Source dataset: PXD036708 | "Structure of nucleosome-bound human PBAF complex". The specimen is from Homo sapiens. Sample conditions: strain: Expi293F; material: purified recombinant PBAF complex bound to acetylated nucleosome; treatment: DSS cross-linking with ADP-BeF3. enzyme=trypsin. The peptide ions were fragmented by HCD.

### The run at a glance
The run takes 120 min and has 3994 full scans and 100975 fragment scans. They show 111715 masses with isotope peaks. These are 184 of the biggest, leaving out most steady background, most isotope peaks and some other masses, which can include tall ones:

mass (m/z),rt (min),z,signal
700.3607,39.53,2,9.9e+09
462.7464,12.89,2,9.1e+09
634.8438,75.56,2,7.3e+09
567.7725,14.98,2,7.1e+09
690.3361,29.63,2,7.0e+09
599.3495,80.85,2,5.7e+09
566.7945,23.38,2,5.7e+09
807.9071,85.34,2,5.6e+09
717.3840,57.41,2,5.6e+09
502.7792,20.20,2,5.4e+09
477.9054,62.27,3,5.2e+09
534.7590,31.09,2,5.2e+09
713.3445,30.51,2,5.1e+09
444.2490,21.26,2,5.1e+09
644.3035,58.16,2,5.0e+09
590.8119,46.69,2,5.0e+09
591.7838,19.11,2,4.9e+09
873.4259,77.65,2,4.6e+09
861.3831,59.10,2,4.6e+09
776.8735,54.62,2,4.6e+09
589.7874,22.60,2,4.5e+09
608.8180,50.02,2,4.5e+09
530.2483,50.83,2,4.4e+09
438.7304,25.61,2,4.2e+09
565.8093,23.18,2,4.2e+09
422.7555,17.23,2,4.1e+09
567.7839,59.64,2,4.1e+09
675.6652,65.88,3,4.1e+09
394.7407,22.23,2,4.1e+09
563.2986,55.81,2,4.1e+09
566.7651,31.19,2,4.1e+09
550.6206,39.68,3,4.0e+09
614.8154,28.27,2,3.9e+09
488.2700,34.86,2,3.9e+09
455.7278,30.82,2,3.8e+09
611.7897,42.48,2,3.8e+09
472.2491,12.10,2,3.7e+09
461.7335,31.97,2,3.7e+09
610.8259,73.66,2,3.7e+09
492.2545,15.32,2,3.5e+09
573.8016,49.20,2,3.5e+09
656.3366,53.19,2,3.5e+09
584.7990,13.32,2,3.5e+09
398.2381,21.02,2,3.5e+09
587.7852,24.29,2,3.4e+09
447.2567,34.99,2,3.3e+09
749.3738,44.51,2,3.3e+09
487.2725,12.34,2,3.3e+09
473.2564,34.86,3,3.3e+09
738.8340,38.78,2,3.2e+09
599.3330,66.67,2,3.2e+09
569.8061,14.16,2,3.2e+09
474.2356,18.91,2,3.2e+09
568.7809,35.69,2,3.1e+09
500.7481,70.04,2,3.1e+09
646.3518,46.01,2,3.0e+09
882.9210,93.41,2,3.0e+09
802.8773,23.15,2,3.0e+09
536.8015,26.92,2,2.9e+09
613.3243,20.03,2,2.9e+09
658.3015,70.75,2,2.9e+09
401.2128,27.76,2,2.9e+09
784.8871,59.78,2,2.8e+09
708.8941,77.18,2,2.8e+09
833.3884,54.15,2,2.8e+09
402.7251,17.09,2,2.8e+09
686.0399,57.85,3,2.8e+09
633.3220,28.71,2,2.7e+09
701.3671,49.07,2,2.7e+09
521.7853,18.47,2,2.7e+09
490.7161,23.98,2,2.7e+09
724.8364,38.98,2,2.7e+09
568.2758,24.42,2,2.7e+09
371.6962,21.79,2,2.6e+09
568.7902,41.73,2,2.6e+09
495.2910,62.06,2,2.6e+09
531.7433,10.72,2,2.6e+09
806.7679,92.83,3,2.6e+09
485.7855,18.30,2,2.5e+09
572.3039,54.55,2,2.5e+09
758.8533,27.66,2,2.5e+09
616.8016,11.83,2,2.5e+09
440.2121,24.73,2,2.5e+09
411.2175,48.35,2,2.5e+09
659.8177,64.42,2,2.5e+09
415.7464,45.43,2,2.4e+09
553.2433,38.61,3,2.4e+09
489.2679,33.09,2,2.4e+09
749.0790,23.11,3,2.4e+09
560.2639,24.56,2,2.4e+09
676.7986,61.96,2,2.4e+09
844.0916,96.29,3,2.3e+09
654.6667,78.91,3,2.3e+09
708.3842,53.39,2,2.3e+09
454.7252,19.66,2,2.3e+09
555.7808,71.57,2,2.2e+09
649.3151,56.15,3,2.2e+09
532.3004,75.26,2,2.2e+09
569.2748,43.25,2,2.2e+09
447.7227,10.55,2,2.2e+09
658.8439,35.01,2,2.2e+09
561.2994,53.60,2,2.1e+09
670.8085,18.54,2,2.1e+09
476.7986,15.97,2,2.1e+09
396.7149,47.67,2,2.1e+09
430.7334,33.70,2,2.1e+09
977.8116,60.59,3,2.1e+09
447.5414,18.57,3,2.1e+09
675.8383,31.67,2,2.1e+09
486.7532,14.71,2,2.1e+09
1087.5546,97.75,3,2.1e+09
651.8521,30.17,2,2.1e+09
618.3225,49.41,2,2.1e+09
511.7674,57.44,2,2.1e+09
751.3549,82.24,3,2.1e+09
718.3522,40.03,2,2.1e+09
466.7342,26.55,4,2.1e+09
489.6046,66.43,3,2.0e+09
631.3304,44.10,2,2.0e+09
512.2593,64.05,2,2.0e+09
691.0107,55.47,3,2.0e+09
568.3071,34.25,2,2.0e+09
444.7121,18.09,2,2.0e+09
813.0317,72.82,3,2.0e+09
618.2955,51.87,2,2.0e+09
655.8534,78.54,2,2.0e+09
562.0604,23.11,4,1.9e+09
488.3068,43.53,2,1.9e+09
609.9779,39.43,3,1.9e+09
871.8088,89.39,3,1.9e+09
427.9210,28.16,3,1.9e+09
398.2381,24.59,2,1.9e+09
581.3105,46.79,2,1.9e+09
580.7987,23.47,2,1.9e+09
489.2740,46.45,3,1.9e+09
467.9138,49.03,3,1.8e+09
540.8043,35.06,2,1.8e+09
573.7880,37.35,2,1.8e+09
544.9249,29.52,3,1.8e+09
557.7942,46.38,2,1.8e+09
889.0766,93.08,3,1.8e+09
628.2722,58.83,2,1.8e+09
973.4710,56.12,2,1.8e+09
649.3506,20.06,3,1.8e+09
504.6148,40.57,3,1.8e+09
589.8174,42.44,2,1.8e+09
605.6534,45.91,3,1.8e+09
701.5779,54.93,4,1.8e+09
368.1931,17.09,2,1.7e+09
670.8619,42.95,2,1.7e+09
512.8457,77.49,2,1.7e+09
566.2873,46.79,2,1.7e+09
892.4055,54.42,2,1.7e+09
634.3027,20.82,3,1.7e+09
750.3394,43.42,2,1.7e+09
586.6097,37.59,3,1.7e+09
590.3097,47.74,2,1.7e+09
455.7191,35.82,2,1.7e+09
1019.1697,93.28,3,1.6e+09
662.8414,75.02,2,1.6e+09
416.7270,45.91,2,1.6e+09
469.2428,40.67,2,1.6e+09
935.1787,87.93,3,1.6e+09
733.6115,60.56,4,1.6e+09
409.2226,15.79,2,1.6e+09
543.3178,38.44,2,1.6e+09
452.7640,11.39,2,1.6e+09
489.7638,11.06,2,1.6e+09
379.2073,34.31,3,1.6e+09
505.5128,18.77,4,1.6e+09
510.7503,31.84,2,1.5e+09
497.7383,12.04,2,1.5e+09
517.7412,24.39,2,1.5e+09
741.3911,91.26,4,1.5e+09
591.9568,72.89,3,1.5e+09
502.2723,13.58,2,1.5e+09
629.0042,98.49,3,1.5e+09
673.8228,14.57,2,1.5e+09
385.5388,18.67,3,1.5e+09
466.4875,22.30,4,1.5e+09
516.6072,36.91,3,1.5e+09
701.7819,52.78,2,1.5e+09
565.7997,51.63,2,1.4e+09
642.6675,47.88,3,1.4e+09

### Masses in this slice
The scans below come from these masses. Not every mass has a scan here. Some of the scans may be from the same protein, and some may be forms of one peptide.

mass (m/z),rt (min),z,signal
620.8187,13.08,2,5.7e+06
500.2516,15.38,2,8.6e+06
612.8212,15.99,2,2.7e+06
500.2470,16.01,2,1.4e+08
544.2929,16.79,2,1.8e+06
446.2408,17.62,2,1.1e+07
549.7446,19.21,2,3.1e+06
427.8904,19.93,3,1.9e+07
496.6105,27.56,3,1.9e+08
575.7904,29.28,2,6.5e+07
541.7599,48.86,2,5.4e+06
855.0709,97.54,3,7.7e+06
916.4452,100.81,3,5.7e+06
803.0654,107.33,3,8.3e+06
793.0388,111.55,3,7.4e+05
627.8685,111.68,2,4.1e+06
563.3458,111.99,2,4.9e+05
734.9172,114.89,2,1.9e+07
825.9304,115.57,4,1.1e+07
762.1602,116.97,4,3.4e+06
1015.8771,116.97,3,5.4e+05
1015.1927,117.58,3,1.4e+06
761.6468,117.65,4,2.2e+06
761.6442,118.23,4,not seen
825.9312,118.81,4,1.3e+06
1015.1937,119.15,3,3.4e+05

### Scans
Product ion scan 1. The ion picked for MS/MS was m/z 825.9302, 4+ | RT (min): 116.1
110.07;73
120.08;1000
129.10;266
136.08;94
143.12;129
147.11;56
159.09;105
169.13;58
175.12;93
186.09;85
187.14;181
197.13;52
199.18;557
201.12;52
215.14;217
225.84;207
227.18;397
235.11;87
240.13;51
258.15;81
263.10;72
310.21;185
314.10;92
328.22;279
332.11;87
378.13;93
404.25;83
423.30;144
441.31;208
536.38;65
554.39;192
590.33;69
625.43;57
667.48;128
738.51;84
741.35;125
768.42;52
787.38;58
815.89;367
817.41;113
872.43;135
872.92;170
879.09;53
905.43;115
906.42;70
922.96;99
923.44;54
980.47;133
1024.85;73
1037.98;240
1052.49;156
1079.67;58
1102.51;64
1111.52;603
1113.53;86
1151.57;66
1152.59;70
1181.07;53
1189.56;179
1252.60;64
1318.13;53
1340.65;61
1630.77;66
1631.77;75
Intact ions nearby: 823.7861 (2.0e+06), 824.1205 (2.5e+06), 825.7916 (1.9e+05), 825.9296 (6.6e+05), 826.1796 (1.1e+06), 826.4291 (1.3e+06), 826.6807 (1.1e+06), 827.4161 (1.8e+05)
Top candidate: IITLLLANAGVFDDTLGSFSTVFGEEWKEK
Reliability: firm, 99%
Other candidates: n/a
From: AT-rich interactive domain-containing protein 2 (ARID2, Q68CP9)
Assignments: 120.08 imm F, 129.10 y1-H2O+, 147.11 y1+, 159.09 imm W, 186.09 AN internal, 187.14 IT-CO internal, 197.13 IT-H2O internal, 199.18 a2+, 201.12 TV internal, 215.14 IT internal, 227.18 b2+, 235.11 SF internal, 258.15 y2-H2O+, 263.10 FD internal, 310.21 b3-H2O+, 314.10 DDT-H2O internal, 328.22 b3+, 332.11 DDT internal, 378.13 FDD internal, 404.25 y3+, 423.30 b4-H2O+, 441.31 b4+, 536.38 b5-H2O+, 554.39 b5+, 590.33 y4+, 667.48 b6+, 738.51 b7+, 741.35 y19+++, 787.38 y13++, 815.89 y14++, 872.43 y15++, 905.43 y7+, 922.96 y16++, 980.47 y17++, 1037.98 y18++, 1052.49 y8+, 1102.51 y19-H2O++, 1111.52 y19++, 1151.57 y9+, 1189.56 y21++, 1630.77 y14+, 1631.77 y14+ isotope

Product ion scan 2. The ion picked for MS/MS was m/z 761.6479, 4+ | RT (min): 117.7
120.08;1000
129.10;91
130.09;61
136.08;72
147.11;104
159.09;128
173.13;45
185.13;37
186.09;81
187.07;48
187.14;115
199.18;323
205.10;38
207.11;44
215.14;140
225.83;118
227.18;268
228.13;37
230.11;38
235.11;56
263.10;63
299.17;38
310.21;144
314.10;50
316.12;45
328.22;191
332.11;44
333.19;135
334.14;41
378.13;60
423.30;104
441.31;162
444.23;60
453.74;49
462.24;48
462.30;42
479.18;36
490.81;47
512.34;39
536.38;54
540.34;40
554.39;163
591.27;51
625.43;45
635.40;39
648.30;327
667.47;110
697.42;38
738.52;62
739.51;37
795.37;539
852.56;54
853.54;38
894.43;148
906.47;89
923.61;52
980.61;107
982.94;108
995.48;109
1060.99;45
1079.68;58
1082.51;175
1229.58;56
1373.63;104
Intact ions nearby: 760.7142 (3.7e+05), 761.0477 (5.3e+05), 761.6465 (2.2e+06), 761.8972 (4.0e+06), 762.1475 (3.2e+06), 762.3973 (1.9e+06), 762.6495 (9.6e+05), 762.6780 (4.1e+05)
Relative to scan 1, the neutral mass is about 257.13 Da lighter. The peaks in common include scan 1's b2+, b3+, b4+, b5+, b6+ and y1+. Moved by the same mass: that scan's y4+ to 333.19 (y2+ here), y7+ to 648.30 (y5+ here), y8+ to 795.37 (y6+ here), y9+ to 894.43 (y7+ here), y14+ to 1373.63 (y12+ here).
Top candidate: IITLLLANAGVFDDTLGSFSTVFGEEWK
Reliability: firm, 99%
Other candidates: n/a
From: AT-rich interactive domain-containing protein 2 (ARID2, Q68CP9)
Assignments: 120.08 imm F, 129.10 y1-H2O+, 130.09 y1-NH3+, 147.11 y1+, 159.09 imm W, 185.13 LA internal, 186.09 AN internal, 187.07 GE internal, 187.14 IT-CO internal, 199.18 a2+, 205.10 FG internal, 207.11 SF-CO internal, 215.14 IT internal, 227.18 b2+, 228.13 AGV internal, 235.11 SF internal, 263.10 FD internal, 299.17 LAN internal, 310.21 b3-H2O+, 316.12 GEE internal, 328.22 b3+, 332.11 DDT internal, 333.19 y2+, 334.14 FGE internal, 378.13 FDD internal, 423.30 b4-H2O+, 441.31 b4+, 444.23 y3-H2O+, 479.18 FDDT internal, 536.38 b5-H2O+, 554.39 b5+, 591.27 y4+, 648.30 y5+, 667.47 b6+, 795.37 y6+, 852.56 b8+, 894.43 y7+, 980.61 b10+, 982.94 y17++, 995.48 y8+, 1060.99 y19++, 1079.68 b11+, 1082.51 y9+, 1229.58 y10+, 1373.63 y12+

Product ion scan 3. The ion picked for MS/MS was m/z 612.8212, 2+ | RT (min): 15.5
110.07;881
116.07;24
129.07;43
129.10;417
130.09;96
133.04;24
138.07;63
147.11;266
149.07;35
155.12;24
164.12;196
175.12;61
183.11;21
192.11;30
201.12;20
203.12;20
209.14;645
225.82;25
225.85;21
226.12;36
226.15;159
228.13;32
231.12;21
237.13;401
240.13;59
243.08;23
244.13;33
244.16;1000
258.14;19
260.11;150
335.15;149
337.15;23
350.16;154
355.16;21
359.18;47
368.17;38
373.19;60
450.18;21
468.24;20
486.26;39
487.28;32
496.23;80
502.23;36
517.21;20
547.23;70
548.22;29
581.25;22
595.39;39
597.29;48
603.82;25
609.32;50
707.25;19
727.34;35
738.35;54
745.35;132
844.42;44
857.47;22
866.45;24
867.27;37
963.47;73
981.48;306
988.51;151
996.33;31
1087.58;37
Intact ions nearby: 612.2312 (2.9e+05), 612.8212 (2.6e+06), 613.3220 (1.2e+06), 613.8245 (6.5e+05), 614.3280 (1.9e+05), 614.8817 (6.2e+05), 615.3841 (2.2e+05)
Top candidate: HVMQLEKDPK
Reliability: firm, 99%
Other candidates: n/a
From: AT-rich interactive domain-containing protein 2 (ARID2, Q68CP9)
Assignments: 110.07 imm H, 129.10 y1-H2O+, 130.09 y1-NH3+, 147.11 y1+, 203.12 VM-CO internal, 209.14 a2+, 226.15 y2-H2O+, 231.12 VM internal, 237.13 b2+, 240.13 EK-H2O internal, 244.16 y2+, 258.14 EK internal, 260.11 MQ internal, 350.16 b3-H2O+, 368.17 b3+, 373.19 MQL internal, 486.26 LEKD internal, 496.23 b4+, 502.23 MQLE internal, 603.82 parent-H2O++, 609.32 b5+, 738.35 b6+, 857.47 y7+, 866.45 b7+, 963.47 b8-H2O+, 981.48 b8+, 988.51 y8+, 1087.58 y9+

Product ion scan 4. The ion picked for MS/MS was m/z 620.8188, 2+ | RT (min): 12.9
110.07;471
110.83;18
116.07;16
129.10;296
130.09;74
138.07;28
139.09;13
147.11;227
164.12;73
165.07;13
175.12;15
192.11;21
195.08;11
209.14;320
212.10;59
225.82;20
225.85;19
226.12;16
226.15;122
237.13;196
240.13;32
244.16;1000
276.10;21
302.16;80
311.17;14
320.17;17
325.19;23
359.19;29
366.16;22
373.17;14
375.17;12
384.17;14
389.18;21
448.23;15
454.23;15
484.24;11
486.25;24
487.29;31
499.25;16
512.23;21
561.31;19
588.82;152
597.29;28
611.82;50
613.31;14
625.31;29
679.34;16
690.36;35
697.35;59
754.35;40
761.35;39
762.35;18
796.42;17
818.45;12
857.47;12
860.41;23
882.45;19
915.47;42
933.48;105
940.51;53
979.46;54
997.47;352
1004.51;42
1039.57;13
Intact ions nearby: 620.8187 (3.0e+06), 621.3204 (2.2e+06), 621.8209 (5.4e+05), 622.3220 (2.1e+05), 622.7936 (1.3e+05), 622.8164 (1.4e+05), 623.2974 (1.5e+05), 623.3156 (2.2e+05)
Relative to scan 3, the neutral mass is about 16.00 Da heavier. Shared peaks include scan 3's b2+, y1+, y2+ and y7+. Shifted by that mass: scan 3's b3+ to 384.17, b4+ to 512.23, b5+ to 625.31, b6+ to 754.35, b7+ to 882.45.
Top candidate: HVM[Oxidation]QLEKDPK
Reliability: firm, 99%
Other candidates: n/a
From: AT-rich interactive domain-containing protein 2 (ARID2, Q68CP9)
Assignments: 110.07 imm H, 129.10 y1-H2O+, 130.09 y1-NH3+, 147.11 y1+, 209.14 a2+, 226.15 y2-H2O+, 237.13 b2+, 244.16 y2+, 276.10 M[Oxidation]Q internal, 320.17 b3-CH4SO+, 359.19 y3+, 366.16 b3-H2O+, 373.17 EKD internal, 375.17 VM[Oxidation]Q internal, 384.17 b3+, 389.18 M[Oxidation]QL internal, 448.23 b4-CH4SO+, 486.25 LEKD internal, 487.29 y4+, 499.25 b8++, 512.23 b4+, 561.31 b5-CH4SO+, 588.82 parent-CH4SO++, 611.82 parent-H2O++, 625.31 b5+, 690.36 b6-CH4SO+, 754.35 b6+, 818.45 b7-CH4SO+, 857.47 y7+, 882.45 b7+, 933.48 b8-CH4SO+, 940.51 y8-CH4SO+, 979.46 b8-H2O+, 997.47 b8+, 1004.51 y8+, 1039.57 y9-CH4SO+

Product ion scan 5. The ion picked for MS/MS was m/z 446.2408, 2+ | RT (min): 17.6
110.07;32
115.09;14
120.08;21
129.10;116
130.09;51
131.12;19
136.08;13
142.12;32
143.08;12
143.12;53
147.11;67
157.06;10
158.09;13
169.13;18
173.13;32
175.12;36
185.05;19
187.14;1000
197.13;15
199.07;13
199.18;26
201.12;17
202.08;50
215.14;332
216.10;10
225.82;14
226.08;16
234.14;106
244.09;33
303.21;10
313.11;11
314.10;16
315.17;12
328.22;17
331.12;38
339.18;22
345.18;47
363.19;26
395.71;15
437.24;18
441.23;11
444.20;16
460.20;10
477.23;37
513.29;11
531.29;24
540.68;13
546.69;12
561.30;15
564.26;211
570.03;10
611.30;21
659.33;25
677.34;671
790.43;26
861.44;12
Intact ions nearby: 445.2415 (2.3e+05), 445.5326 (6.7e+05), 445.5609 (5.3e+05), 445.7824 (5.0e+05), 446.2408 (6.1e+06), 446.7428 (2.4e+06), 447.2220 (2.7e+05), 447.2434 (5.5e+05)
Top candidate: TLLSNESK
Reliability: firm, 99%
Other candidates: n/a
From: AT-rich interactive domain-containing protein 2 (ARID2, Q68CP9)
Assignments: 129.10 y1-H2O+, 130.09 y1-NH3+, 147.11 y1+, 173.13 LS-CO internal, 187.14 a2+, 197.13 b2-H2O+, 201.12 LS internal, 202.08 SN internal, 215.14 b2+, 216.10 NE-CO internal, 226.08 NE-H2O internal, 234.14 y2+, 244.09 NE internal, 313.11 SNE-H2O internal, 315.17 LSN internal, 328.22 b3+, 331.12 SNE internal, 339.18 y6++, 345.18 y3-H2O+, 363.19 y3+, 395.71 y7++, 437.24 parent-H2O++, 460.20 y4-NH3+, 477.23 y4+, 564.26 y5+, 659.33 y6-H2O+, 677.34 y6+, 790.43 y7+

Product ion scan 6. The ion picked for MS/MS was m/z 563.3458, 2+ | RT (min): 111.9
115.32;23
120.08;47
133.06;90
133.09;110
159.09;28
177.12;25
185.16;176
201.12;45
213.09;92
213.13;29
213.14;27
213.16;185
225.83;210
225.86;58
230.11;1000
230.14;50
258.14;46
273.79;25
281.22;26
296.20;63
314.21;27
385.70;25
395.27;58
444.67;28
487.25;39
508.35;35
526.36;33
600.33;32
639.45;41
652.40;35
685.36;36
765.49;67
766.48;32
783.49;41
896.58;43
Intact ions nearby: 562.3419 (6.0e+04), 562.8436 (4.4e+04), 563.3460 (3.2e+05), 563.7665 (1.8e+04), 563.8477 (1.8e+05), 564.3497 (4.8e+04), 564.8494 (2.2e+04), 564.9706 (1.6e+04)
Top candidate: LVLSLLSGLPN
Reliability: firm, 99%
Other candidates: n/a
From: AT-rich interactive domain-containing protein 2 (ARID2, Q68CP9)
Assignments: 133.06 y1+, 185.16 a2+, 201.12 LS internal, 213.09 y2-NH3+, 213.16 b2+, 230.11 y2+, 258.14 LSG internal, 296.20 LSL-H2O internal, 314.21 LSL internal, 395.27 b4-H2O+, 487.25 y5+, 508.35 b5-H2O+, 526.36 b5+, 600.33 y6+, 639.45 b6+, 765.49 b8-H2O+, 783.49 b8+, 896.58 b9+

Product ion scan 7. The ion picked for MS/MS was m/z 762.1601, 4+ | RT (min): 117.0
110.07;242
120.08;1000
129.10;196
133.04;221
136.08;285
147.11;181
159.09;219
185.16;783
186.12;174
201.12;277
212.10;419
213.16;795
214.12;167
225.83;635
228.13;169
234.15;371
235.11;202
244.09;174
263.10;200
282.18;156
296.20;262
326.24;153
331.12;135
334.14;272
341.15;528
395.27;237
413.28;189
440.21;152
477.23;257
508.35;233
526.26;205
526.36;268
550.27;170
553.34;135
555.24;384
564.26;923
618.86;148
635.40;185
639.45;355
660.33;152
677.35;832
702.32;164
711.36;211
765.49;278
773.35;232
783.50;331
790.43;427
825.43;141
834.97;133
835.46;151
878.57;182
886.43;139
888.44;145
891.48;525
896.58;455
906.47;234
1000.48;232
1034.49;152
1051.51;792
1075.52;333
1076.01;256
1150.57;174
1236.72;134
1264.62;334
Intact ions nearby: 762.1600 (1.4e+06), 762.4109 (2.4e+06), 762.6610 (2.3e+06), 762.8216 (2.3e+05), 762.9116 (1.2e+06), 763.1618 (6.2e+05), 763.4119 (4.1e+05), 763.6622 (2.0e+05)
Relative to scan 6, this peptide measures about 1919.93 Da heavier. The peaks in common include scan 6's b2+, b5+, b6+, b8+ and b9+.
Top candidate: LVLSLLSGLPNEVDFAINVC[Carbamidomethyl]TLLSNESK
Reliability: firm, 99%
Other candidates: n/a
From: AT-rich interactive domain-containing protein 2 (ARID2, Q68CP9)
Assignments: 120.08 imm F, 129.10 y1-H2O+, 133.04 imm C(cam), 147.11 y1+, 185.16 a2+, 186.12 NV-CO internal, 201.12 LS internal, 212.10 PN internal, 213.16 b2+, 214.12 NV internal, 228.13 IN internal, 234.15 y2+, 235.11 DF-CO internal, 244.09 NE internal, 263.10 DF internal, 326.24 b3+, 331.12 SNE internal, 334.14 DFA internal, 341.15 PNE internal, 395.27 b4-H2O+, 413.28 b4+, 440.21 PNEV internal, 477.23 y4+, 508.35 b5-H2O+, 526.26 y9++, 526.36 b5+, 555.24 PNEVD internal, 564.26 y5+, 639.45 b6+, 677.35 y6+, 765.49 b8-H2O+, 783.50 b8+, 790.43 y7+, 878.57 b9-H2O+, 891.48 y8+, 896.58 b9+, 1034.49 y9-NH3+, 1051.51 y9+, 1075.52 y19++, 1150.57 y10+, 1236.72 b12+, 1264.62 y11+

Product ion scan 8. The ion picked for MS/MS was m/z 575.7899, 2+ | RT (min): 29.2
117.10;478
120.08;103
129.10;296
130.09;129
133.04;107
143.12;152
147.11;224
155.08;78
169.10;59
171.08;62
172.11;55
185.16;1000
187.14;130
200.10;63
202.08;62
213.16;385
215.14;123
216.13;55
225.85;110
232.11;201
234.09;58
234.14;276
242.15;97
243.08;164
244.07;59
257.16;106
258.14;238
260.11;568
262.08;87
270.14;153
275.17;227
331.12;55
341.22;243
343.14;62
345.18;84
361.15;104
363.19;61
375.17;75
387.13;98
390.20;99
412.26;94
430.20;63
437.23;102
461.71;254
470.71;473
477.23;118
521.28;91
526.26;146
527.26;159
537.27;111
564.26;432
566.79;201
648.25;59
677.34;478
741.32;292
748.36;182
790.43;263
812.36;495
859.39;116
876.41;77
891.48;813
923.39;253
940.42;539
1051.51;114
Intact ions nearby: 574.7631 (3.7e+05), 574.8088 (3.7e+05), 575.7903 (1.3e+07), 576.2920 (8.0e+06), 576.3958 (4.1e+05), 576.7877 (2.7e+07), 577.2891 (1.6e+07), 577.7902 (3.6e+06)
Against scan 5, the neutral mass is about 259.10 Da heavier. The peaks in common include that scan's y1+, y2+, y3+, y4+, y5+, y6+ and y7+.
Top candidate: VC[Carbamidomethyl]TLLSNESK
Reliability: firm, 99%
Other candidates: n/a
From: AT-rich interactive domain-containing protein 2 (ARID2, Q68CP9)
Assignments: 129.10 y1-H2O+, 130.09 y1-NH3+, 133.04 imm C(cam), 147.11 y1+, 216.13 y2-H2O+, 232.11 a2+, 234.14 y2+, 260.11 b2+, 331.12 SNE internal, 343.14 b3-H2O+, 345.18 y3-H2O+, 361.15 b3+, 363.19 y3+, 375.17 C[Carbamidomethyl]TL internal, 437.23 y8-H2O++, 477.23 y4+, 526.26 y9++, 564.26 y5+, 566.79 parent-H2O++, 677.34 y6+, 790.43 y7+, 891.48 y8+, 1051.51 y9+

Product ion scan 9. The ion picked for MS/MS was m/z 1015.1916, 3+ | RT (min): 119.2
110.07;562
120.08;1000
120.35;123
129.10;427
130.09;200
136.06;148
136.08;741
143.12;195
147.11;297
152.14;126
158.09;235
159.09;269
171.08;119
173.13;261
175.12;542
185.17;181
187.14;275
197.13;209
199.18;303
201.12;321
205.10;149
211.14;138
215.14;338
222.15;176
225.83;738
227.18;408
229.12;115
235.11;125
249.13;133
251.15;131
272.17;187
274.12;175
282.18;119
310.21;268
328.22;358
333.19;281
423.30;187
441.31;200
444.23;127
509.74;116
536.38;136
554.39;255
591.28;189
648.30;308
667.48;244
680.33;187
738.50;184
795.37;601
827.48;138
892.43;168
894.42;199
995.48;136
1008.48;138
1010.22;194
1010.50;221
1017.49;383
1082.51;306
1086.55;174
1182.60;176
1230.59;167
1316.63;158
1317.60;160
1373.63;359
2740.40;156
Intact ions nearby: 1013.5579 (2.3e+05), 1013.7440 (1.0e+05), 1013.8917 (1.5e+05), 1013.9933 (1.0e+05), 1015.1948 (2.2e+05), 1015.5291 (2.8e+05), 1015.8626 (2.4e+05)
The same neutral mass as scan 2, at another charge, but 2 min later. Shared peaks include scan 2's y2+, y4+, y5+, y6+, y7+, y8+, y9+ and y12+.
Top candidate: IITLLLANAGVFDDTLGSFSTVFGEEWK
Reliability: firm, 99%
Other candidates: n/a
From: AT-rich interactive domain-containing protein 2 (ARID2, Q68CP9)
Assignments: 120.08 imm F, 129.10 y1-H2O+, 130.09 y1-NH3+, 147.11 y1+, 159.09 imm W, 173.13 TV-CO internal, 187.14 IT-CO internal, 197.13 IT-H2O internal, 199.18 a2+, 201.12 TV internal, 205.10 FG internal, 215.14 IT internal, 227.18 b2+, 310.21 b3-H2O+, 328.22 b3+, 333.19 y2+, 423.30 b4-H2O+, 441.31 b4+, 444.23 y3-H2O+, 536.38 b5-H2O+, 554.39 b5+, 591.28 y4+, 648.30 y5+, 667.48 b6+, 795.37 y6+, 894.42 y7+, 995.48 y8+, 1082.51 y9+, 1316.63 y11+, 1373.63 y12+

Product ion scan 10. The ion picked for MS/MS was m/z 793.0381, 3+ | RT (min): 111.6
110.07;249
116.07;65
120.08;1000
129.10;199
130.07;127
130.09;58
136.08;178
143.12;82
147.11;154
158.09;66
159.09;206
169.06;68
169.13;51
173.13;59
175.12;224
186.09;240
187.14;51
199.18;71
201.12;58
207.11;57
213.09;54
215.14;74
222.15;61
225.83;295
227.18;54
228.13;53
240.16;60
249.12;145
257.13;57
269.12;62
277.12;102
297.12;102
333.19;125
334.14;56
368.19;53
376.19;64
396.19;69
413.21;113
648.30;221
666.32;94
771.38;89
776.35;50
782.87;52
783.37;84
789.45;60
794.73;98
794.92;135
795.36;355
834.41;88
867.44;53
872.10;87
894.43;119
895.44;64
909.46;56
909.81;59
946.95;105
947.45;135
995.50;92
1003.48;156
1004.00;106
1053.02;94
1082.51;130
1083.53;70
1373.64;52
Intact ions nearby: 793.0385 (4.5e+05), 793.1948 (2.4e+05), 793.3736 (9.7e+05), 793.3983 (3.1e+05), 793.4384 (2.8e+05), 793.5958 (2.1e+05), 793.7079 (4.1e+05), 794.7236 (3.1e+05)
Relative to scan 9, the neutral mass is about 666.46 Da lighter. Recurring here: that scan's y1+, y2+, y5+, y6+, y7+, y8+, y9+ and y12+.
Top candidate: ANAGVFDDTLGSFSTVFGEEWK
Reliability: firm, 99%
Other candidates: n/a
From: AT-rich interactive domain-containing protein 2 (ARID2, Q68CP9)
Assignments: 120.08 imm F, 129.10 y1-H2O+, 130.09 y1-NH3+, 147.11 y1+, 158.09 a2+, 159.09 imm W, 169.06 b2-NH3+, 173.13 TV-CO internal, 186.09 b2+, 187.14 TL-CO internal, 201.12 TV internal, 215.14 TL internal, 228.13 AGV internal, 257.13 b3+, 297.12 b4-NH3+, 333.19 y2+, 334.14 FGE internal, 396.19 b5-NH3+, 413.21 b5+, 648.30 y5+, 795.36 y6+, 894.43 y7+, 995.50 y8+, 1082.51 y9+, 1373.64 y12+

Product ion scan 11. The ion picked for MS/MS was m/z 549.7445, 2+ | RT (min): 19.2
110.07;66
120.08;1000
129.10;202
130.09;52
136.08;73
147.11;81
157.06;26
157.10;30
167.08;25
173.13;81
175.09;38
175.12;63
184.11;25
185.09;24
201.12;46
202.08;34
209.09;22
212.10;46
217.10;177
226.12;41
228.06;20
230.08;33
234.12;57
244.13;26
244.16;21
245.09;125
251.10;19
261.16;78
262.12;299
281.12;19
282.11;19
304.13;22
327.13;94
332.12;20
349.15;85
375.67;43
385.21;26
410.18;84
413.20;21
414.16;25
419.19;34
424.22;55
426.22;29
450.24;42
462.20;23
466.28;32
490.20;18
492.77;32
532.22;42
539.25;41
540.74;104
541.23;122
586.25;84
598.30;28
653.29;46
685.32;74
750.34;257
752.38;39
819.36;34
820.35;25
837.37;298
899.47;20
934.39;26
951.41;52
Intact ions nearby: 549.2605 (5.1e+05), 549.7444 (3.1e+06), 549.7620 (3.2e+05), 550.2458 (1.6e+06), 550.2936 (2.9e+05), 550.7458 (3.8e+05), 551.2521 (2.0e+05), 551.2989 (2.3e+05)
Top candidate: FNSPNDYNK
Reliability: firm, 99%
Other candidates: n/a
From: AT-rich interactive domain-containing protein 2 (ARID2, Q68CP9)
Assignments: 120.08 imm F, 129.10 y1-H2O+, 130.09 y1-NH3+, 136.08 imm Y, 147.11 y1+, 157.10 SP-CO internal, 167.08 SP-H2O internal, 184.11 PN-CO internal, 185.09 SP internal, 202.08 NS internal, 212.10 PN internal, 230.08 ND internal, 234.12 a2+, 244.13 y2-NH3+, 245.09 b2-NH3+, 261.16 y2+, 262.12 b2+, 327.13 PND internal, 332.12 b3-NH3+, 349.15 b3+, 375.67 y6++, 410.18 y7-H2O++, 419.19 y7++, 424.22 y3+, 490.20 PNDY internal, 539.25 y4+, 540.74 parent-H2O++, 541.23 parent-NH3++, 653.29 y5+, 750.34 y6+, 819.36 y7-H2O+, 820.35 y7-NH3+, 837.37 y7+, 934.39 y8-NH3+, 951.41 y8+

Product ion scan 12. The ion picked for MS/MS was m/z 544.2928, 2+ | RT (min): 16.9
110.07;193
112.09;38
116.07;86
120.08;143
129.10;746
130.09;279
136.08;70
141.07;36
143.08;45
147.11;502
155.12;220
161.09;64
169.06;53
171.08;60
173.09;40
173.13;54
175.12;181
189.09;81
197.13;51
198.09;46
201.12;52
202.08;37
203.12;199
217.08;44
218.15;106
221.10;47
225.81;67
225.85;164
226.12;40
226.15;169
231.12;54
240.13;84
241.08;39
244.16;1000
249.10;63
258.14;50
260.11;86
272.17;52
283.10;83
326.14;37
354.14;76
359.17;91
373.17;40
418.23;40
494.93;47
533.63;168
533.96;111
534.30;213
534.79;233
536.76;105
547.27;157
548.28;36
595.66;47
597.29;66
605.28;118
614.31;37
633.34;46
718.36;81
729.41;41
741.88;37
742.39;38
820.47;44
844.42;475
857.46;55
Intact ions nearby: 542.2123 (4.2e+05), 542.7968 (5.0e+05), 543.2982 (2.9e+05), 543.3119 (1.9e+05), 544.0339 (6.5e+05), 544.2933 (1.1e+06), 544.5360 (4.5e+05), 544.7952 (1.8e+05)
Compared with scan 3, this peptide measures about 137.06 Da lighter. Recurring here: that scan's y1+ and y2+. Moved by the same mass: that scan's b3+ to 231.12 (b2+ here), b4+ to 359.17 (b3+ here), b8+ to 844.42 (b7+ here).
Top candidate: VMQLEKDPK
Reliability: firm, 98%
Other candidates: n/a
From: AT-rich interactive domain-containing protein 2 (ARID2, Q68CP9)
Assignments: 129.10 y1-H2O+, 130.09 y1-NH3+, 147.11 y1+, 203.12 a2+, 226.15 y2-H2O+, 231.12 b2+, 244.16 y2+, 359.17 b3+, 373.17 EKD internal, 844.42 b7+

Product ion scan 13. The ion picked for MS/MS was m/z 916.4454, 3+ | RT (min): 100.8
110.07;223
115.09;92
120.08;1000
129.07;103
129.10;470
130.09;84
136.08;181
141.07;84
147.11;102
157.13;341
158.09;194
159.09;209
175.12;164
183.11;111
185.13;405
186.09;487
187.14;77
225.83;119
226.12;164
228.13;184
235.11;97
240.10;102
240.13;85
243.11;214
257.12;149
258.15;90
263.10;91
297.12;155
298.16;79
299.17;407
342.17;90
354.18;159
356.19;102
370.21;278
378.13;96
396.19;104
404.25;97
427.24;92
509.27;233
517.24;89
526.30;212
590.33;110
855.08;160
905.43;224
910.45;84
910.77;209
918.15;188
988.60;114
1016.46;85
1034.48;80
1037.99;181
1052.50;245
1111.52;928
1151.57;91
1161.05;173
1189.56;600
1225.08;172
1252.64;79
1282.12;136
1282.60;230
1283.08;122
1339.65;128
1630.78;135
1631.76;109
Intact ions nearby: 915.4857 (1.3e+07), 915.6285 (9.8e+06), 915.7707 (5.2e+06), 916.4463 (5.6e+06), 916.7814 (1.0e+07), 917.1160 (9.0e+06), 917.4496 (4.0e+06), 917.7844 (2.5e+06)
Against scan 1, the neutral mass is about 553.38 Da lighter. The peaks in common include that scan's y4+, y7+, y8+, y9+, y14+, y18++, y19++ and y21++.
Top candidate: LANAGVFDDTLGSFSTVFGEEWKEK
Reliability: firm, 99%
Other candidates: n/a
From: AT-rich interactive domain-containing protein 2 (ARID2, Q68CP9)
Assignments: 120.08 imm F, 129.07 AG internal, 129.10 y1-H2O+, 130.09 y1-NH3+, 147.11 y1+, 157.13 a2+, 158.09 AN-CO internal, 159.09 imm W, 185.13 b2+, 186.09 AN internal, 228.13 AGV internal, 235.11 SF internal, 243.11 NAG internal, 257.12 ANA internal, 258.15 y2-H2O+, 263.10 FD internal, 299.17 b3+, 370.21 b4+, 378.13 FDD internal, 404.25 y3+, 427.24 b5+, 509.27 b6-NH3+, 526.30 b6+, 590.33 y4+, 905.43 y7+, 910.45 parent-H2O+++, 910.77 parent-NH3+++, 1034.48 y8-H2O+, 1037.99 y18++, 1052.50 y8+, 1111.52 y19++, 1151.57 y9+, 1161.05 y20++, 1189.56 y21++, 1225.08 y22++, 1252.64 y10+, 1282.12 y23++, 1339.65 y11+, 1630.78 y14+

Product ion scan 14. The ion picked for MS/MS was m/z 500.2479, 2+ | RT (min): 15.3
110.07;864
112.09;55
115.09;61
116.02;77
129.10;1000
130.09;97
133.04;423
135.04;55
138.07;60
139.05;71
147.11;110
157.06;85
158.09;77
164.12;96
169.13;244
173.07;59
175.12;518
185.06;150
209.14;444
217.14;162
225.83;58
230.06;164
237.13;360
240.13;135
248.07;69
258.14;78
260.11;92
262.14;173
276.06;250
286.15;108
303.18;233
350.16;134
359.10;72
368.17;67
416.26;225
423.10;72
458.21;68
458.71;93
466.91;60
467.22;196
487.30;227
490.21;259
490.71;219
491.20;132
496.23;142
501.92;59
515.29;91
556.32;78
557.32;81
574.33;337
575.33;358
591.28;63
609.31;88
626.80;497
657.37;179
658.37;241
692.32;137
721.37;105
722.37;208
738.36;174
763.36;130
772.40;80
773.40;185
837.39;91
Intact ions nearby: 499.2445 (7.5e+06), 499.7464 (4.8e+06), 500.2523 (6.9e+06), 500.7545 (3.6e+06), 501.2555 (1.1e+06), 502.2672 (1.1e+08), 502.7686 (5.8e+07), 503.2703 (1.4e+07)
Compared with scan 3, the neutral mass is about 225.15 Da lighter. The peaks in common include scan 3's b2+, b3+, b4+, b5+ and b6+. Moved by the same mass: that scan's y8+ to 763.36 (y6+ here).
Top candidate: HVMQLEKD
Reliability: fair, 65%
Other candidates: n/a
From: AT-rich interactive domain-containing protein 2 (ARID2, Q68CP9), if the peptide is right
Assignments: 110.07 imm H, 209.14 a2+, 237.13 b2+, 262.14 y2+, 350.16 b3-H2O+, 368.17 b3+, 496.23 b4+, 609.31 b5+, 738.36 b6+, 763.36 y6+

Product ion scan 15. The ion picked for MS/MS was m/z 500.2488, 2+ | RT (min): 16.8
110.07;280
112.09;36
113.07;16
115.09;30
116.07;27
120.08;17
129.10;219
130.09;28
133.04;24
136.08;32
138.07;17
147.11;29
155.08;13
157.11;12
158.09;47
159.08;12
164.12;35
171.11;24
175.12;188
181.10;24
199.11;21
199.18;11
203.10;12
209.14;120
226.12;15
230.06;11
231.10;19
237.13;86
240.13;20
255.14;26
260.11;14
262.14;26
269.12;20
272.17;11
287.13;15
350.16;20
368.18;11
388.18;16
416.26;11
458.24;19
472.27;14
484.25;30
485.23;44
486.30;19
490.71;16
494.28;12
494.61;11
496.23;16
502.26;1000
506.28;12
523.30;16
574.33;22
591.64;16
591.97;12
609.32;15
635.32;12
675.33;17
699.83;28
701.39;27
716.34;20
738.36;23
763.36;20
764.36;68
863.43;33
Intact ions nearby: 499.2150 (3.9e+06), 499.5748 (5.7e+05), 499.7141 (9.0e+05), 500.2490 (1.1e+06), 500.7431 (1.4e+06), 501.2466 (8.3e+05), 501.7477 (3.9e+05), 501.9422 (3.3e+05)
Top candidate: HVMQLEKD
Reliability: tentative, 40%
Other candidates: n/a
From: AT-rich interactive domain-containing protein 2 (ARID2, Q68CP9), if the peptide is right
Assignments: 110.07 imm H, 209.14 a2+, 237.13 b2+, 262.14 y2+, 350.16 b3-H2O+, 368.18 b3+, 496.23 b4+, 609.32 b5+, 738.36 b6+, 763.36 y6+

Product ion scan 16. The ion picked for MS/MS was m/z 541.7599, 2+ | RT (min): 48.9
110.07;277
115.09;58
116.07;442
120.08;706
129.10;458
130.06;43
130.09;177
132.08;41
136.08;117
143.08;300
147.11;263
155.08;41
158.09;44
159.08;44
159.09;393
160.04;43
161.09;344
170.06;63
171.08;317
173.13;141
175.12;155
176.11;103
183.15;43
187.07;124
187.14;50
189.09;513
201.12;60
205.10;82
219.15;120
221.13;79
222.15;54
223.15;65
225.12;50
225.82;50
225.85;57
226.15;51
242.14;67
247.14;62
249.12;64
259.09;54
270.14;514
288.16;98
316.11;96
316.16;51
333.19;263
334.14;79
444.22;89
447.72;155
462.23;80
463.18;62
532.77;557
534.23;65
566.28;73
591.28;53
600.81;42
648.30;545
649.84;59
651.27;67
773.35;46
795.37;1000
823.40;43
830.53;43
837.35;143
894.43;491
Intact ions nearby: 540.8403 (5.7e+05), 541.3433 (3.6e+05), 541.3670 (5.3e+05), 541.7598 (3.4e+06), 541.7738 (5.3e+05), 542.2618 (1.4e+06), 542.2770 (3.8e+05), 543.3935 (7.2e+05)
Relative to scan 10, the neutral mass is about 1294.59 Da lighter. Shared peaks include that scan's y1+, y2+, y5+, y6+ and y7+.
Top candidate: STVFGEEWK
Reliability: firm, 99%
Other candidates: n/a
From: AT-rich interactive domain-containing protein 2 (ARID2, Q68CP9)
Assignments: 120.08 imm F, 129.10 y1-H2O+, 130.09 y1-NH3+, 147.11 y1+, 159.08 GE-CO internal, 159.09 imm W, 161.09 a2+, 171.08 b2-H2O+, 173.13 TV-CO internal, 187.07 GE internal, 189.09 b2+, 201.12 TV internal, 205.10 FG internal, 219.15 VF-CO internal, 247.14 VF internal, 259.09 EE internal, 270.14 b3-H2O+, 316.11 GEE internal, 316.16 y2-NH3+, 333.19 y2+, 334.14 FGE internal, 444.22 y3-H2O+, 447.72 y7++, 462.23 y3+, 591.28 y4+, 648.30 y5+, 795.37 y6+, 894.43 y7+

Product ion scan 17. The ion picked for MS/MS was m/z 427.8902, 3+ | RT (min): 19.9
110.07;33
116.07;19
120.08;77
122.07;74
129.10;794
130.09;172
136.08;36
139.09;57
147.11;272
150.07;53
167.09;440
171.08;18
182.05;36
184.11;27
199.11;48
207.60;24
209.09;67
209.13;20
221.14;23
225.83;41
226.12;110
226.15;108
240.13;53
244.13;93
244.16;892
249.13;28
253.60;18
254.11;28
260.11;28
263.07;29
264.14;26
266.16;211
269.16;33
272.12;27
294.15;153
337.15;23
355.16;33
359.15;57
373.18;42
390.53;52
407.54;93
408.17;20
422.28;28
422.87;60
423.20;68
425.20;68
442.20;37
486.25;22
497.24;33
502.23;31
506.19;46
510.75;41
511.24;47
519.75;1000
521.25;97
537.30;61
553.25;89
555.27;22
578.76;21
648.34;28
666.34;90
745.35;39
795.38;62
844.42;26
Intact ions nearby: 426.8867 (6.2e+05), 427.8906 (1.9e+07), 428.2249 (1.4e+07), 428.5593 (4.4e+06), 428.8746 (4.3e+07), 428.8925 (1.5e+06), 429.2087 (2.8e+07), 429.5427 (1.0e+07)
Against scan 3, the neutral mass is about 57.02 Da heavier. The peaks in common include scan 3's y1+ and y2+. Moved by the same mass: that scan's b3+ to 425.20, b4+ to 553.25, b5+ to 666.34, b6+ to 795.38.
Top candidate: [Carbamidomethyl]-HVMQLEKDPK
Reliability: tentative, 55%
Other candidates: H[Carbamidomethyl]VMQLEKDPK, speculative, 20%
Same sequence; the site is what is uncertain.
From: AT-rich interactive domain-containing protein 2 (ARID2, Q68CP9), if the peptide is right
Assignments (first sequence): 110.07 imm H, 129.10 y1-H2O+, 130.09 y1-NH3+, 147.11 y1+, 167.09 a1+, 226.15 y2-H2O+, 244.13 KD internal, 244.16 y2+, 260.11 MQ internal, 266.16 a2+, 425.20 b3+, 486.25 LEKD internal, 502.23 MQLE internal, 510.75 b8-H2O++, 511.24 b8-NH3++, 519.75 b8++, 553.25 b4+, 666.34 b5+, 795.38 b6+

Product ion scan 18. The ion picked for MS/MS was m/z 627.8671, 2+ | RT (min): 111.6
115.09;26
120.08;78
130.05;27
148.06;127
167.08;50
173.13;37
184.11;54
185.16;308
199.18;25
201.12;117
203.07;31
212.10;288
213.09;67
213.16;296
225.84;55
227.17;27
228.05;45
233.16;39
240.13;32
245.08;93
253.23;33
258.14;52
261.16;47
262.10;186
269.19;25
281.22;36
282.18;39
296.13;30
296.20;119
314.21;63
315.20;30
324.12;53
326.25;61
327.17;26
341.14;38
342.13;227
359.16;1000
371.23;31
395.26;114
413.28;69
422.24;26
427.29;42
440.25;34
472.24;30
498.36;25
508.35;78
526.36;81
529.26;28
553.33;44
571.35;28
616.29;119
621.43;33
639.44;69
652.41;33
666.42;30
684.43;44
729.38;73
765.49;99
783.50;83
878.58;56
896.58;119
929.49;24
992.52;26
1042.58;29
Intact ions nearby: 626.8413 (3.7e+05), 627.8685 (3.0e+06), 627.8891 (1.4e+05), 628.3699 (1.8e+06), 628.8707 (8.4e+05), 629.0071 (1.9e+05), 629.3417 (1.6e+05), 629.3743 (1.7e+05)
Against scan 6, this peptide measures about 129.04 Da heavier. The peaks in common include scan 6's b2+, b5+, b6+, b8+ and b9+. Moved by the same mass: that scan's y1+ to 262.10 (y2+ here), y2+ to 359.16 (y3+ here), y5+ to 616.29 (y6+ here), y6+ to 729.38 (y7+ here).
Top candidate: LVLSLLSGLPNE
Reliability: firm, 99%
Other candidates: n/a
From: AT-rich interactive domain-containing protein 2 (ARID2, Q68CP9)
Assignments: 130.05 y1-H2O+, 148.06 y1+, 173.13 LS-CO internal, 184.11 PN-CO internal, 185.16 a2+, 199.18 LL-CO internal, 201.12 LS internal, 212.10 PN internal, 213.16 b2+, 227.17 LL internal, 240.13 LSG-H2O internal, 245.08 y2-NH3+, 258.14 LSG internal, 262.10 y2+, 296.20 LSL-H2O internal, 314.21 LSL internal, 326.25 b3+, 341.14 y3-H2O+, 342.13 y3-NH3+, 359.16 y3+, 371.23 LLSG internal, 395.26 b4-H2O+, 413.28 b4+, 427.29 LSLL internal, 472.24 y4+, 498.36 a5+, 508.35 b5-H2O+, 526.36 b5+, 529.26 y5+, 616.29 y6+, 621.43 b6-H2O+, 639.44 b6+, 729.38 y7+, 765.49 b8-H2O+, 783.50 b8+, 896.58 b9+, 929.49 y9+, 1042.58 y10+

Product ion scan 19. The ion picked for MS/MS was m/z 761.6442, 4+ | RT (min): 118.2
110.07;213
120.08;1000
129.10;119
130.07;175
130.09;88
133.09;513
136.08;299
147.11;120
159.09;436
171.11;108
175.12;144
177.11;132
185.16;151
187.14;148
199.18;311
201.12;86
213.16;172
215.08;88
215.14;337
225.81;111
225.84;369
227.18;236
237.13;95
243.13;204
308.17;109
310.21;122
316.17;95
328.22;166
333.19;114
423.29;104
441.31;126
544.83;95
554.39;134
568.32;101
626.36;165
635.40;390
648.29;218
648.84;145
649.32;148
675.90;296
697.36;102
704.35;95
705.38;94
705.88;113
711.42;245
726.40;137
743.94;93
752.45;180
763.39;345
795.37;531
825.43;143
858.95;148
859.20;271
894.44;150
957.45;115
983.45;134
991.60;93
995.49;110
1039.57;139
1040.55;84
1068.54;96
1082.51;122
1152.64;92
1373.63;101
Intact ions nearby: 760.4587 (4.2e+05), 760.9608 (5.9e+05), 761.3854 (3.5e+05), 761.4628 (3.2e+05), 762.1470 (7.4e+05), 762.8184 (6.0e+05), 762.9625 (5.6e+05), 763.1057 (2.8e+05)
Same neutral mass as scan 9, at another charge. The peaks in common include that scan's y1+, y2+, y5+, y6+, y7+, y8+, y9+ and y12+.
Top candidate: IITLLLANAGVFDDTLGSFSTVFGEEWK
Reliability: good, 90%
Other candidates: n/a
From: AT-rich interactive domain-containing protein 2 (ARID2, Q68CP9)
Assignments: 120.08 imm F, 129.10 y1-H2O+, 130.09 y1-NH3+, 147.11 y1+, 159.09 imm W, 199.18 a2+, 227.18 b2+, 310.21 b3-H2O+, 316.17 y2-NH3+, 328.22 b3+, 333.19 y2+, 423.29 b4-H2O+, 441.31 b4+, 554.39 b5+, 648.29 y5+, 795.37 y6+, 894.44 y7+, 995.49 y8+, 1082.51 y9+, 1373.63 y12+

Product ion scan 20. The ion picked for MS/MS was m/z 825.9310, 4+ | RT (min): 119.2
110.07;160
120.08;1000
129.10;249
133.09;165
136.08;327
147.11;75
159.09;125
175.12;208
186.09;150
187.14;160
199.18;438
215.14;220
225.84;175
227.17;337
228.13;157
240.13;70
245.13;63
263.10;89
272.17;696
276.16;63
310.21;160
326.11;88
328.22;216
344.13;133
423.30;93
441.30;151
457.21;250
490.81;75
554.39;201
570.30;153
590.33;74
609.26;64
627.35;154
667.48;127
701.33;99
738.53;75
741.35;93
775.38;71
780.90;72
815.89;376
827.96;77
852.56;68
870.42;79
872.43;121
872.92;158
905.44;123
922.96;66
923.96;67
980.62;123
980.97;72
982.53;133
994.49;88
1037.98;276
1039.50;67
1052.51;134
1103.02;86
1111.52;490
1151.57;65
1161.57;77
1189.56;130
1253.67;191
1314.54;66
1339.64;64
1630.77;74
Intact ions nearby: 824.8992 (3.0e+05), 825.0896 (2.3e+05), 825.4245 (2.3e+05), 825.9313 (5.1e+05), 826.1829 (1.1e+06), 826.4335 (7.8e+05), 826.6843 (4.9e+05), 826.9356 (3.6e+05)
The same precursor as scan 1, but 3 min later. Recurring here: scan 1's y14+, y14++, y15++, y16++, y18++, y19++, y19+++ and y21++.
Top candidate: IITLLLANAGVFDDTLGSFSTVFGEEWKEK
Reliability: firm, 99%
Other candidates: n/a
From: AT-rich interactive domain-containing protein 2 (ARID2, Q68CP9)
Assignments: 120.08 imm F, 129.10 y1-H2O+, 147.11 y1+, 159.09 imm W, 186.09 AN internal, 187.14 IT-CO internal, 199.18 a2+, 215.14 IT internal, 227.17 b2+, 228.13 AGV internal, 263.10 FD internal, 276.16 y2+, 310.21 b3-H2O+, 328.22 b3+, 423.30 b4-H2O+, 441.30 b4+, 554.39 b5+, 590.33 y4+, 667.48 b6+, 741.35 y19+++, 815.89 y14++, 852.56 b8+, 872.43 y15++, 905.44 y7+, 922.96 y16++, 980.62 b10+, 1037.98 y18++, 1052.51 y8+, 1103.02 y19-NH3++, 1111.52 y19++, 1151.57 y9+, 1189.56 y21++, 1339.64 y11+, 1630.77 y14+

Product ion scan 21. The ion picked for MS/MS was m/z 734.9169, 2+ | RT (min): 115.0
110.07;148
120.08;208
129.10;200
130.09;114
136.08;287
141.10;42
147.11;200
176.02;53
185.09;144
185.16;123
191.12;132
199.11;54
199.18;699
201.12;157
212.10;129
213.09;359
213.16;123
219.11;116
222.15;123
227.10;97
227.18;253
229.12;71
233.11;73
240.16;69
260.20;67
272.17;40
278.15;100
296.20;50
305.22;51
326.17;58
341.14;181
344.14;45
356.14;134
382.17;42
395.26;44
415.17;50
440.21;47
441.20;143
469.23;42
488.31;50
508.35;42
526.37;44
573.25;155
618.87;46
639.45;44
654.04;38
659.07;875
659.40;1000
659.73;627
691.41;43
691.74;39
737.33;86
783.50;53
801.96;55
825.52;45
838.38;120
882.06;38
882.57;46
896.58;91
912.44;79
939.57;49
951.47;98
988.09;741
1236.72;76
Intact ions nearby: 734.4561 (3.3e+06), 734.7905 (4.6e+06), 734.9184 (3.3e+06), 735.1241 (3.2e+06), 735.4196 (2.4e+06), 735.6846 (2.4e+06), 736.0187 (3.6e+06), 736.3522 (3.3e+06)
Relative to scan 18, the neutral mass is about 214.10 Da heavier. Shared peaks include scan 18's b2+, b8+ and b9+. Moved by the same mass: that scan's y3+ to 573.25 (y5+ here).
Top candidate: LVLSLLSGLPNEVD
Reliability: good, 90%
Other candidates: n/a
From: AT-rich interactive domain-containing protein 2 (ARID2, Q68CP9)
Assignments: 185.16 a2+, 213.16 b2+, 233.11 y2+, 344.14 y3-H2O+, 395.26 b4-H2O+, 508.35 b5-H2O+, 573.25 y5+, 783.50 b8+, 896.58 b9+, 1236.72 b12+

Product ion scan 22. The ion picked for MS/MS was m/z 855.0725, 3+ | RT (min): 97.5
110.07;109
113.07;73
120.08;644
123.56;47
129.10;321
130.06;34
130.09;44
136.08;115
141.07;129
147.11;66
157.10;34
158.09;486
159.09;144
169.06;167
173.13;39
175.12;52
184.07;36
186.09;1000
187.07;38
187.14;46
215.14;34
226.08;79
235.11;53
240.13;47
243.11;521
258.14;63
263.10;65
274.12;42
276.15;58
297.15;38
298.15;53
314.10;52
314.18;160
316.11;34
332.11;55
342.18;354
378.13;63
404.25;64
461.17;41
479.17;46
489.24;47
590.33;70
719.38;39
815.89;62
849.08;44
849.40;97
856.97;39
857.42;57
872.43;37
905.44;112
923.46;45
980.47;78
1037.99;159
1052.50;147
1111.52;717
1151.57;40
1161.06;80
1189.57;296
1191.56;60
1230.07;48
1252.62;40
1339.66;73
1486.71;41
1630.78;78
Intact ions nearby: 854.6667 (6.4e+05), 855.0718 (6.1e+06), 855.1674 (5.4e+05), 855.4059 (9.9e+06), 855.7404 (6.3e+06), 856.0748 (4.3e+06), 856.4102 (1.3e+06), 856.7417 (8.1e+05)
Against scan 13, the neutral mass is about 184.12 Da lighter. The peaks in common include scan 13's y9+, y10+, y11+, y14+, y18++, y19++, y20++ and y21++. Moved by the same mass: scan 13's b4+ to 186.09 (b2+ here), b6+ to 342.18 (b4+ here).
Top candidate: NAGVFDDTLGSFSTVFGEEWKEK
Reliability: firm, 99%
Other candidates: n/a
From: AT-rich interactive domain-containing protein 2 (ARID2, Q68CP9)
Assignments: 120.08 imm F, 129.10 y1-H2O+, 130.09 y1-NH3+, 147.11 y1+, 157.10 GV internal, 158.09 a2+, 159.09 imm W, 169.06 b2-NH3+, 186.09 b2+, 187.07 GE internal, 187.14 TL-CO internal, 215.14 TL internal, 226.08 b3-NH3+, 235.11 SF internal, 243.11 b3+, 258.14 y2-H2O+, 263.10 FD internal, 276.15 y2+, 314.10 DDT-H2O internal, 314.18 a4+, 316.11 GEE internal, 332.11 DDT internal, 342.18 b4+, 378.13 FDD internal, 404.25 y3+, 479.17 FDDT internal, 489.24 b5+, 590.33 y4+, 815.89 y14++, 849.40 parent-NH3+++, 872.43 y15++, 905.44 y7+, 980.47 y17++, 1037.99 y18++, 1052.50 y8+, 1111.52 y19++, 1151.57 y9+, 1161.06 y20++, 1189.57 y21++, 1252.62 y10+, 1339.66 y11+, 1486.71 y12+, 1630.78 y14+

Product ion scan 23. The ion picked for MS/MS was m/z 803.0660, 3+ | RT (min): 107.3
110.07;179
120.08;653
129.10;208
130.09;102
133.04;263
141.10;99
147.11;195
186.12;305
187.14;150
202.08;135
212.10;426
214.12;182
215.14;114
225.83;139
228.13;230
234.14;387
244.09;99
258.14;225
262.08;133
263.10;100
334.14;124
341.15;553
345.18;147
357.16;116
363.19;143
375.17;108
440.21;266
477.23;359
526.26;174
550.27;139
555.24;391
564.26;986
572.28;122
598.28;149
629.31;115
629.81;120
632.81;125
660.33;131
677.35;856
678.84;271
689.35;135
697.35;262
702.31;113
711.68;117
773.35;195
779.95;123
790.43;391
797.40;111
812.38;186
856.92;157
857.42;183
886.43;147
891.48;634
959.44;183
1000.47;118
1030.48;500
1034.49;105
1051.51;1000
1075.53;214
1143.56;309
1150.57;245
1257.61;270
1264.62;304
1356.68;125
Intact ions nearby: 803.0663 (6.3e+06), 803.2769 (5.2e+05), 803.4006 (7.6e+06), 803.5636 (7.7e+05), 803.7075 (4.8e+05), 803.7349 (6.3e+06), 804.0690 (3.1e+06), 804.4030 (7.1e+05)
Against scan 7, the neutral mass is about 638.44 Da lighter. The peaks in common include that scan's y6+, y7+, y8+, y9+, y9++, y10+, y11+ and y19++. Shifted by that mass: that scan's b9+ to 258.14 (b3+ here), b12+ to 598.28 (b6+ here).
Top candidate: SGLPNEVDFAINVC[Carbamidomethyl]TLLSNESK
Reliability: firm, 99%
Other candidates: n/a
From: AT-rich interactive domain-containing protein 2 (ARID2, Q68CP9)
Assignments: 120.08 imm F, 129.10 y1-H2O+, 130.09 y1-NH3+, 133.04 imm C(cam), 147.11 y1+, 186.12 NV-CO internal, 187.14 TL-CO internal, 202.08 SN internal, 212.10 PN internal, 214.12 NV internal, 215.14 TL internal, 228.13 IN internal, 234.14 y2+, 244.09 NE internal, 258.14 b3+, 262.08 C[Carbamidomethyl]T internal, 263.10 DF internal, 334.14 DFA internal, 341.15 PNE internal, 345.18 y3-H2O+, 357.16 C[Carbamidomethyl]TL-H2O internal, 363.19 y3+, 375.17 C[Carbamidomethyl]TL internal, 440.21 PNEV internal, 477.23 y4+, 526.26 y9++, 555.24 PNEVD internal, 564.26 y5+, 598.28 b6+, 632.81 y11++, 677.35 y6+, 689.35 y12++, 697.35 b7+, 702.31 PNEVDF internal, 790.43 y7+, 812.38 b8+, 891.48 y8+, 959.44 b9+, 1030.48 b10+, 1034.49 y9-NH3+, 1051.51 y9+, 1075.53 y19++, 1143.56 b11+, 1150.57 y10+, 1257.61 b12+, 1264.62 y11+, 1356.68 b13+

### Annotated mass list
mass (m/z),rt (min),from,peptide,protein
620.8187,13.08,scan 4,HVM[Oxidation]QLEKDPK,ARID2
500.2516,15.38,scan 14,HVMQLEKD (uncertain),"ARID2, if the peptide is right"
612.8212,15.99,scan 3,HVMQLEKDPK,ARID2
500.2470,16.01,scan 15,HVMQLEKD (only a guess),"ARID2, if the peptide is right"
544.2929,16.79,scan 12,VMQLEKDPK,ARID2
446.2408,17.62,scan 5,TLLSNESK,ARID2
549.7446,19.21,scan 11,FNSPNDYNK,ARID2
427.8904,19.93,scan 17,[Carbamidomethyl]-HVMQLEKDPK (uncertain),"ARID2, if the peptide is right"
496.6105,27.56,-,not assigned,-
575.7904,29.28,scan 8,VC[Carbamidomethyl]TLLSNESK,ARID2
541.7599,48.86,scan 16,STVFGEEWK,ARID2
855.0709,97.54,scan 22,NAGVFDDTLGSFSTVFGEEWKEK,ARID2
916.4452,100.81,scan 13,LANAGVFDDTLGSFSTVFGEEWKEK,ARID2
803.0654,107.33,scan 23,SGLPNEVDFAINVC[Carbamidomethyl]TLLSNESK,ARID2
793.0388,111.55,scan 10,ANAGVFDDTLGSFSTVFGEEWK,ARID2
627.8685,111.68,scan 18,LVLSLLSGLPNE,ARID2
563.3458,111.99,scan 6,LVLSLLSGLPN,ARID2
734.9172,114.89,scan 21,LVLSLLSGLPNEVD,ARID2
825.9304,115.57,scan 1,IITLLLANAGVFDDTLGSFSTVFGEEWKEK,ARID2
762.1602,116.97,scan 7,LVLSLLSGLPNEVDFAINVC[Carbamidomethyl]TLLSNESK,ARID2
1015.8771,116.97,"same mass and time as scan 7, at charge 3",LVLSLLSGLPNEVDFAINVC[Carbamidomethyl]TLLSNESK,ARID2
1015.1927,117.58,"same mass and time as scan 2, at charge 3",IITLLLANAGVFDDTLGSFSTVFGEEWK,ARID2
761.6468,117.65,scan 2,IITLLLANAGVFDDTLGSFSTVFGEEWK,ARID2
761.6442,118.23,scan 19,IITLLLANAGVFDDTLGSFSTVFGEEWK,ARID2
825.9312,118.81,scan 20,IITLLLANAGVFDDTLGSFSTVFGEEWKEK,ARID2
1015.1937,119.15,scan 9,IITLLLANAGVFDDTLGSFSTVFGEEWK,ARID2

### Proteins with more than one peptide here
- Scans 1, 2, 3, 4, 5, 6, 7, 8, 9, 10, 11, 12, 13, 16, 18, 19, 20, 21, 22 and 23: 16 peptides of AT-rich interactive domain-containing protein 2 (ARID2, Q68CP9). These scans cover residues 152-228 of its 1835 residues. Scans 14, 15 and 17 may belong here too.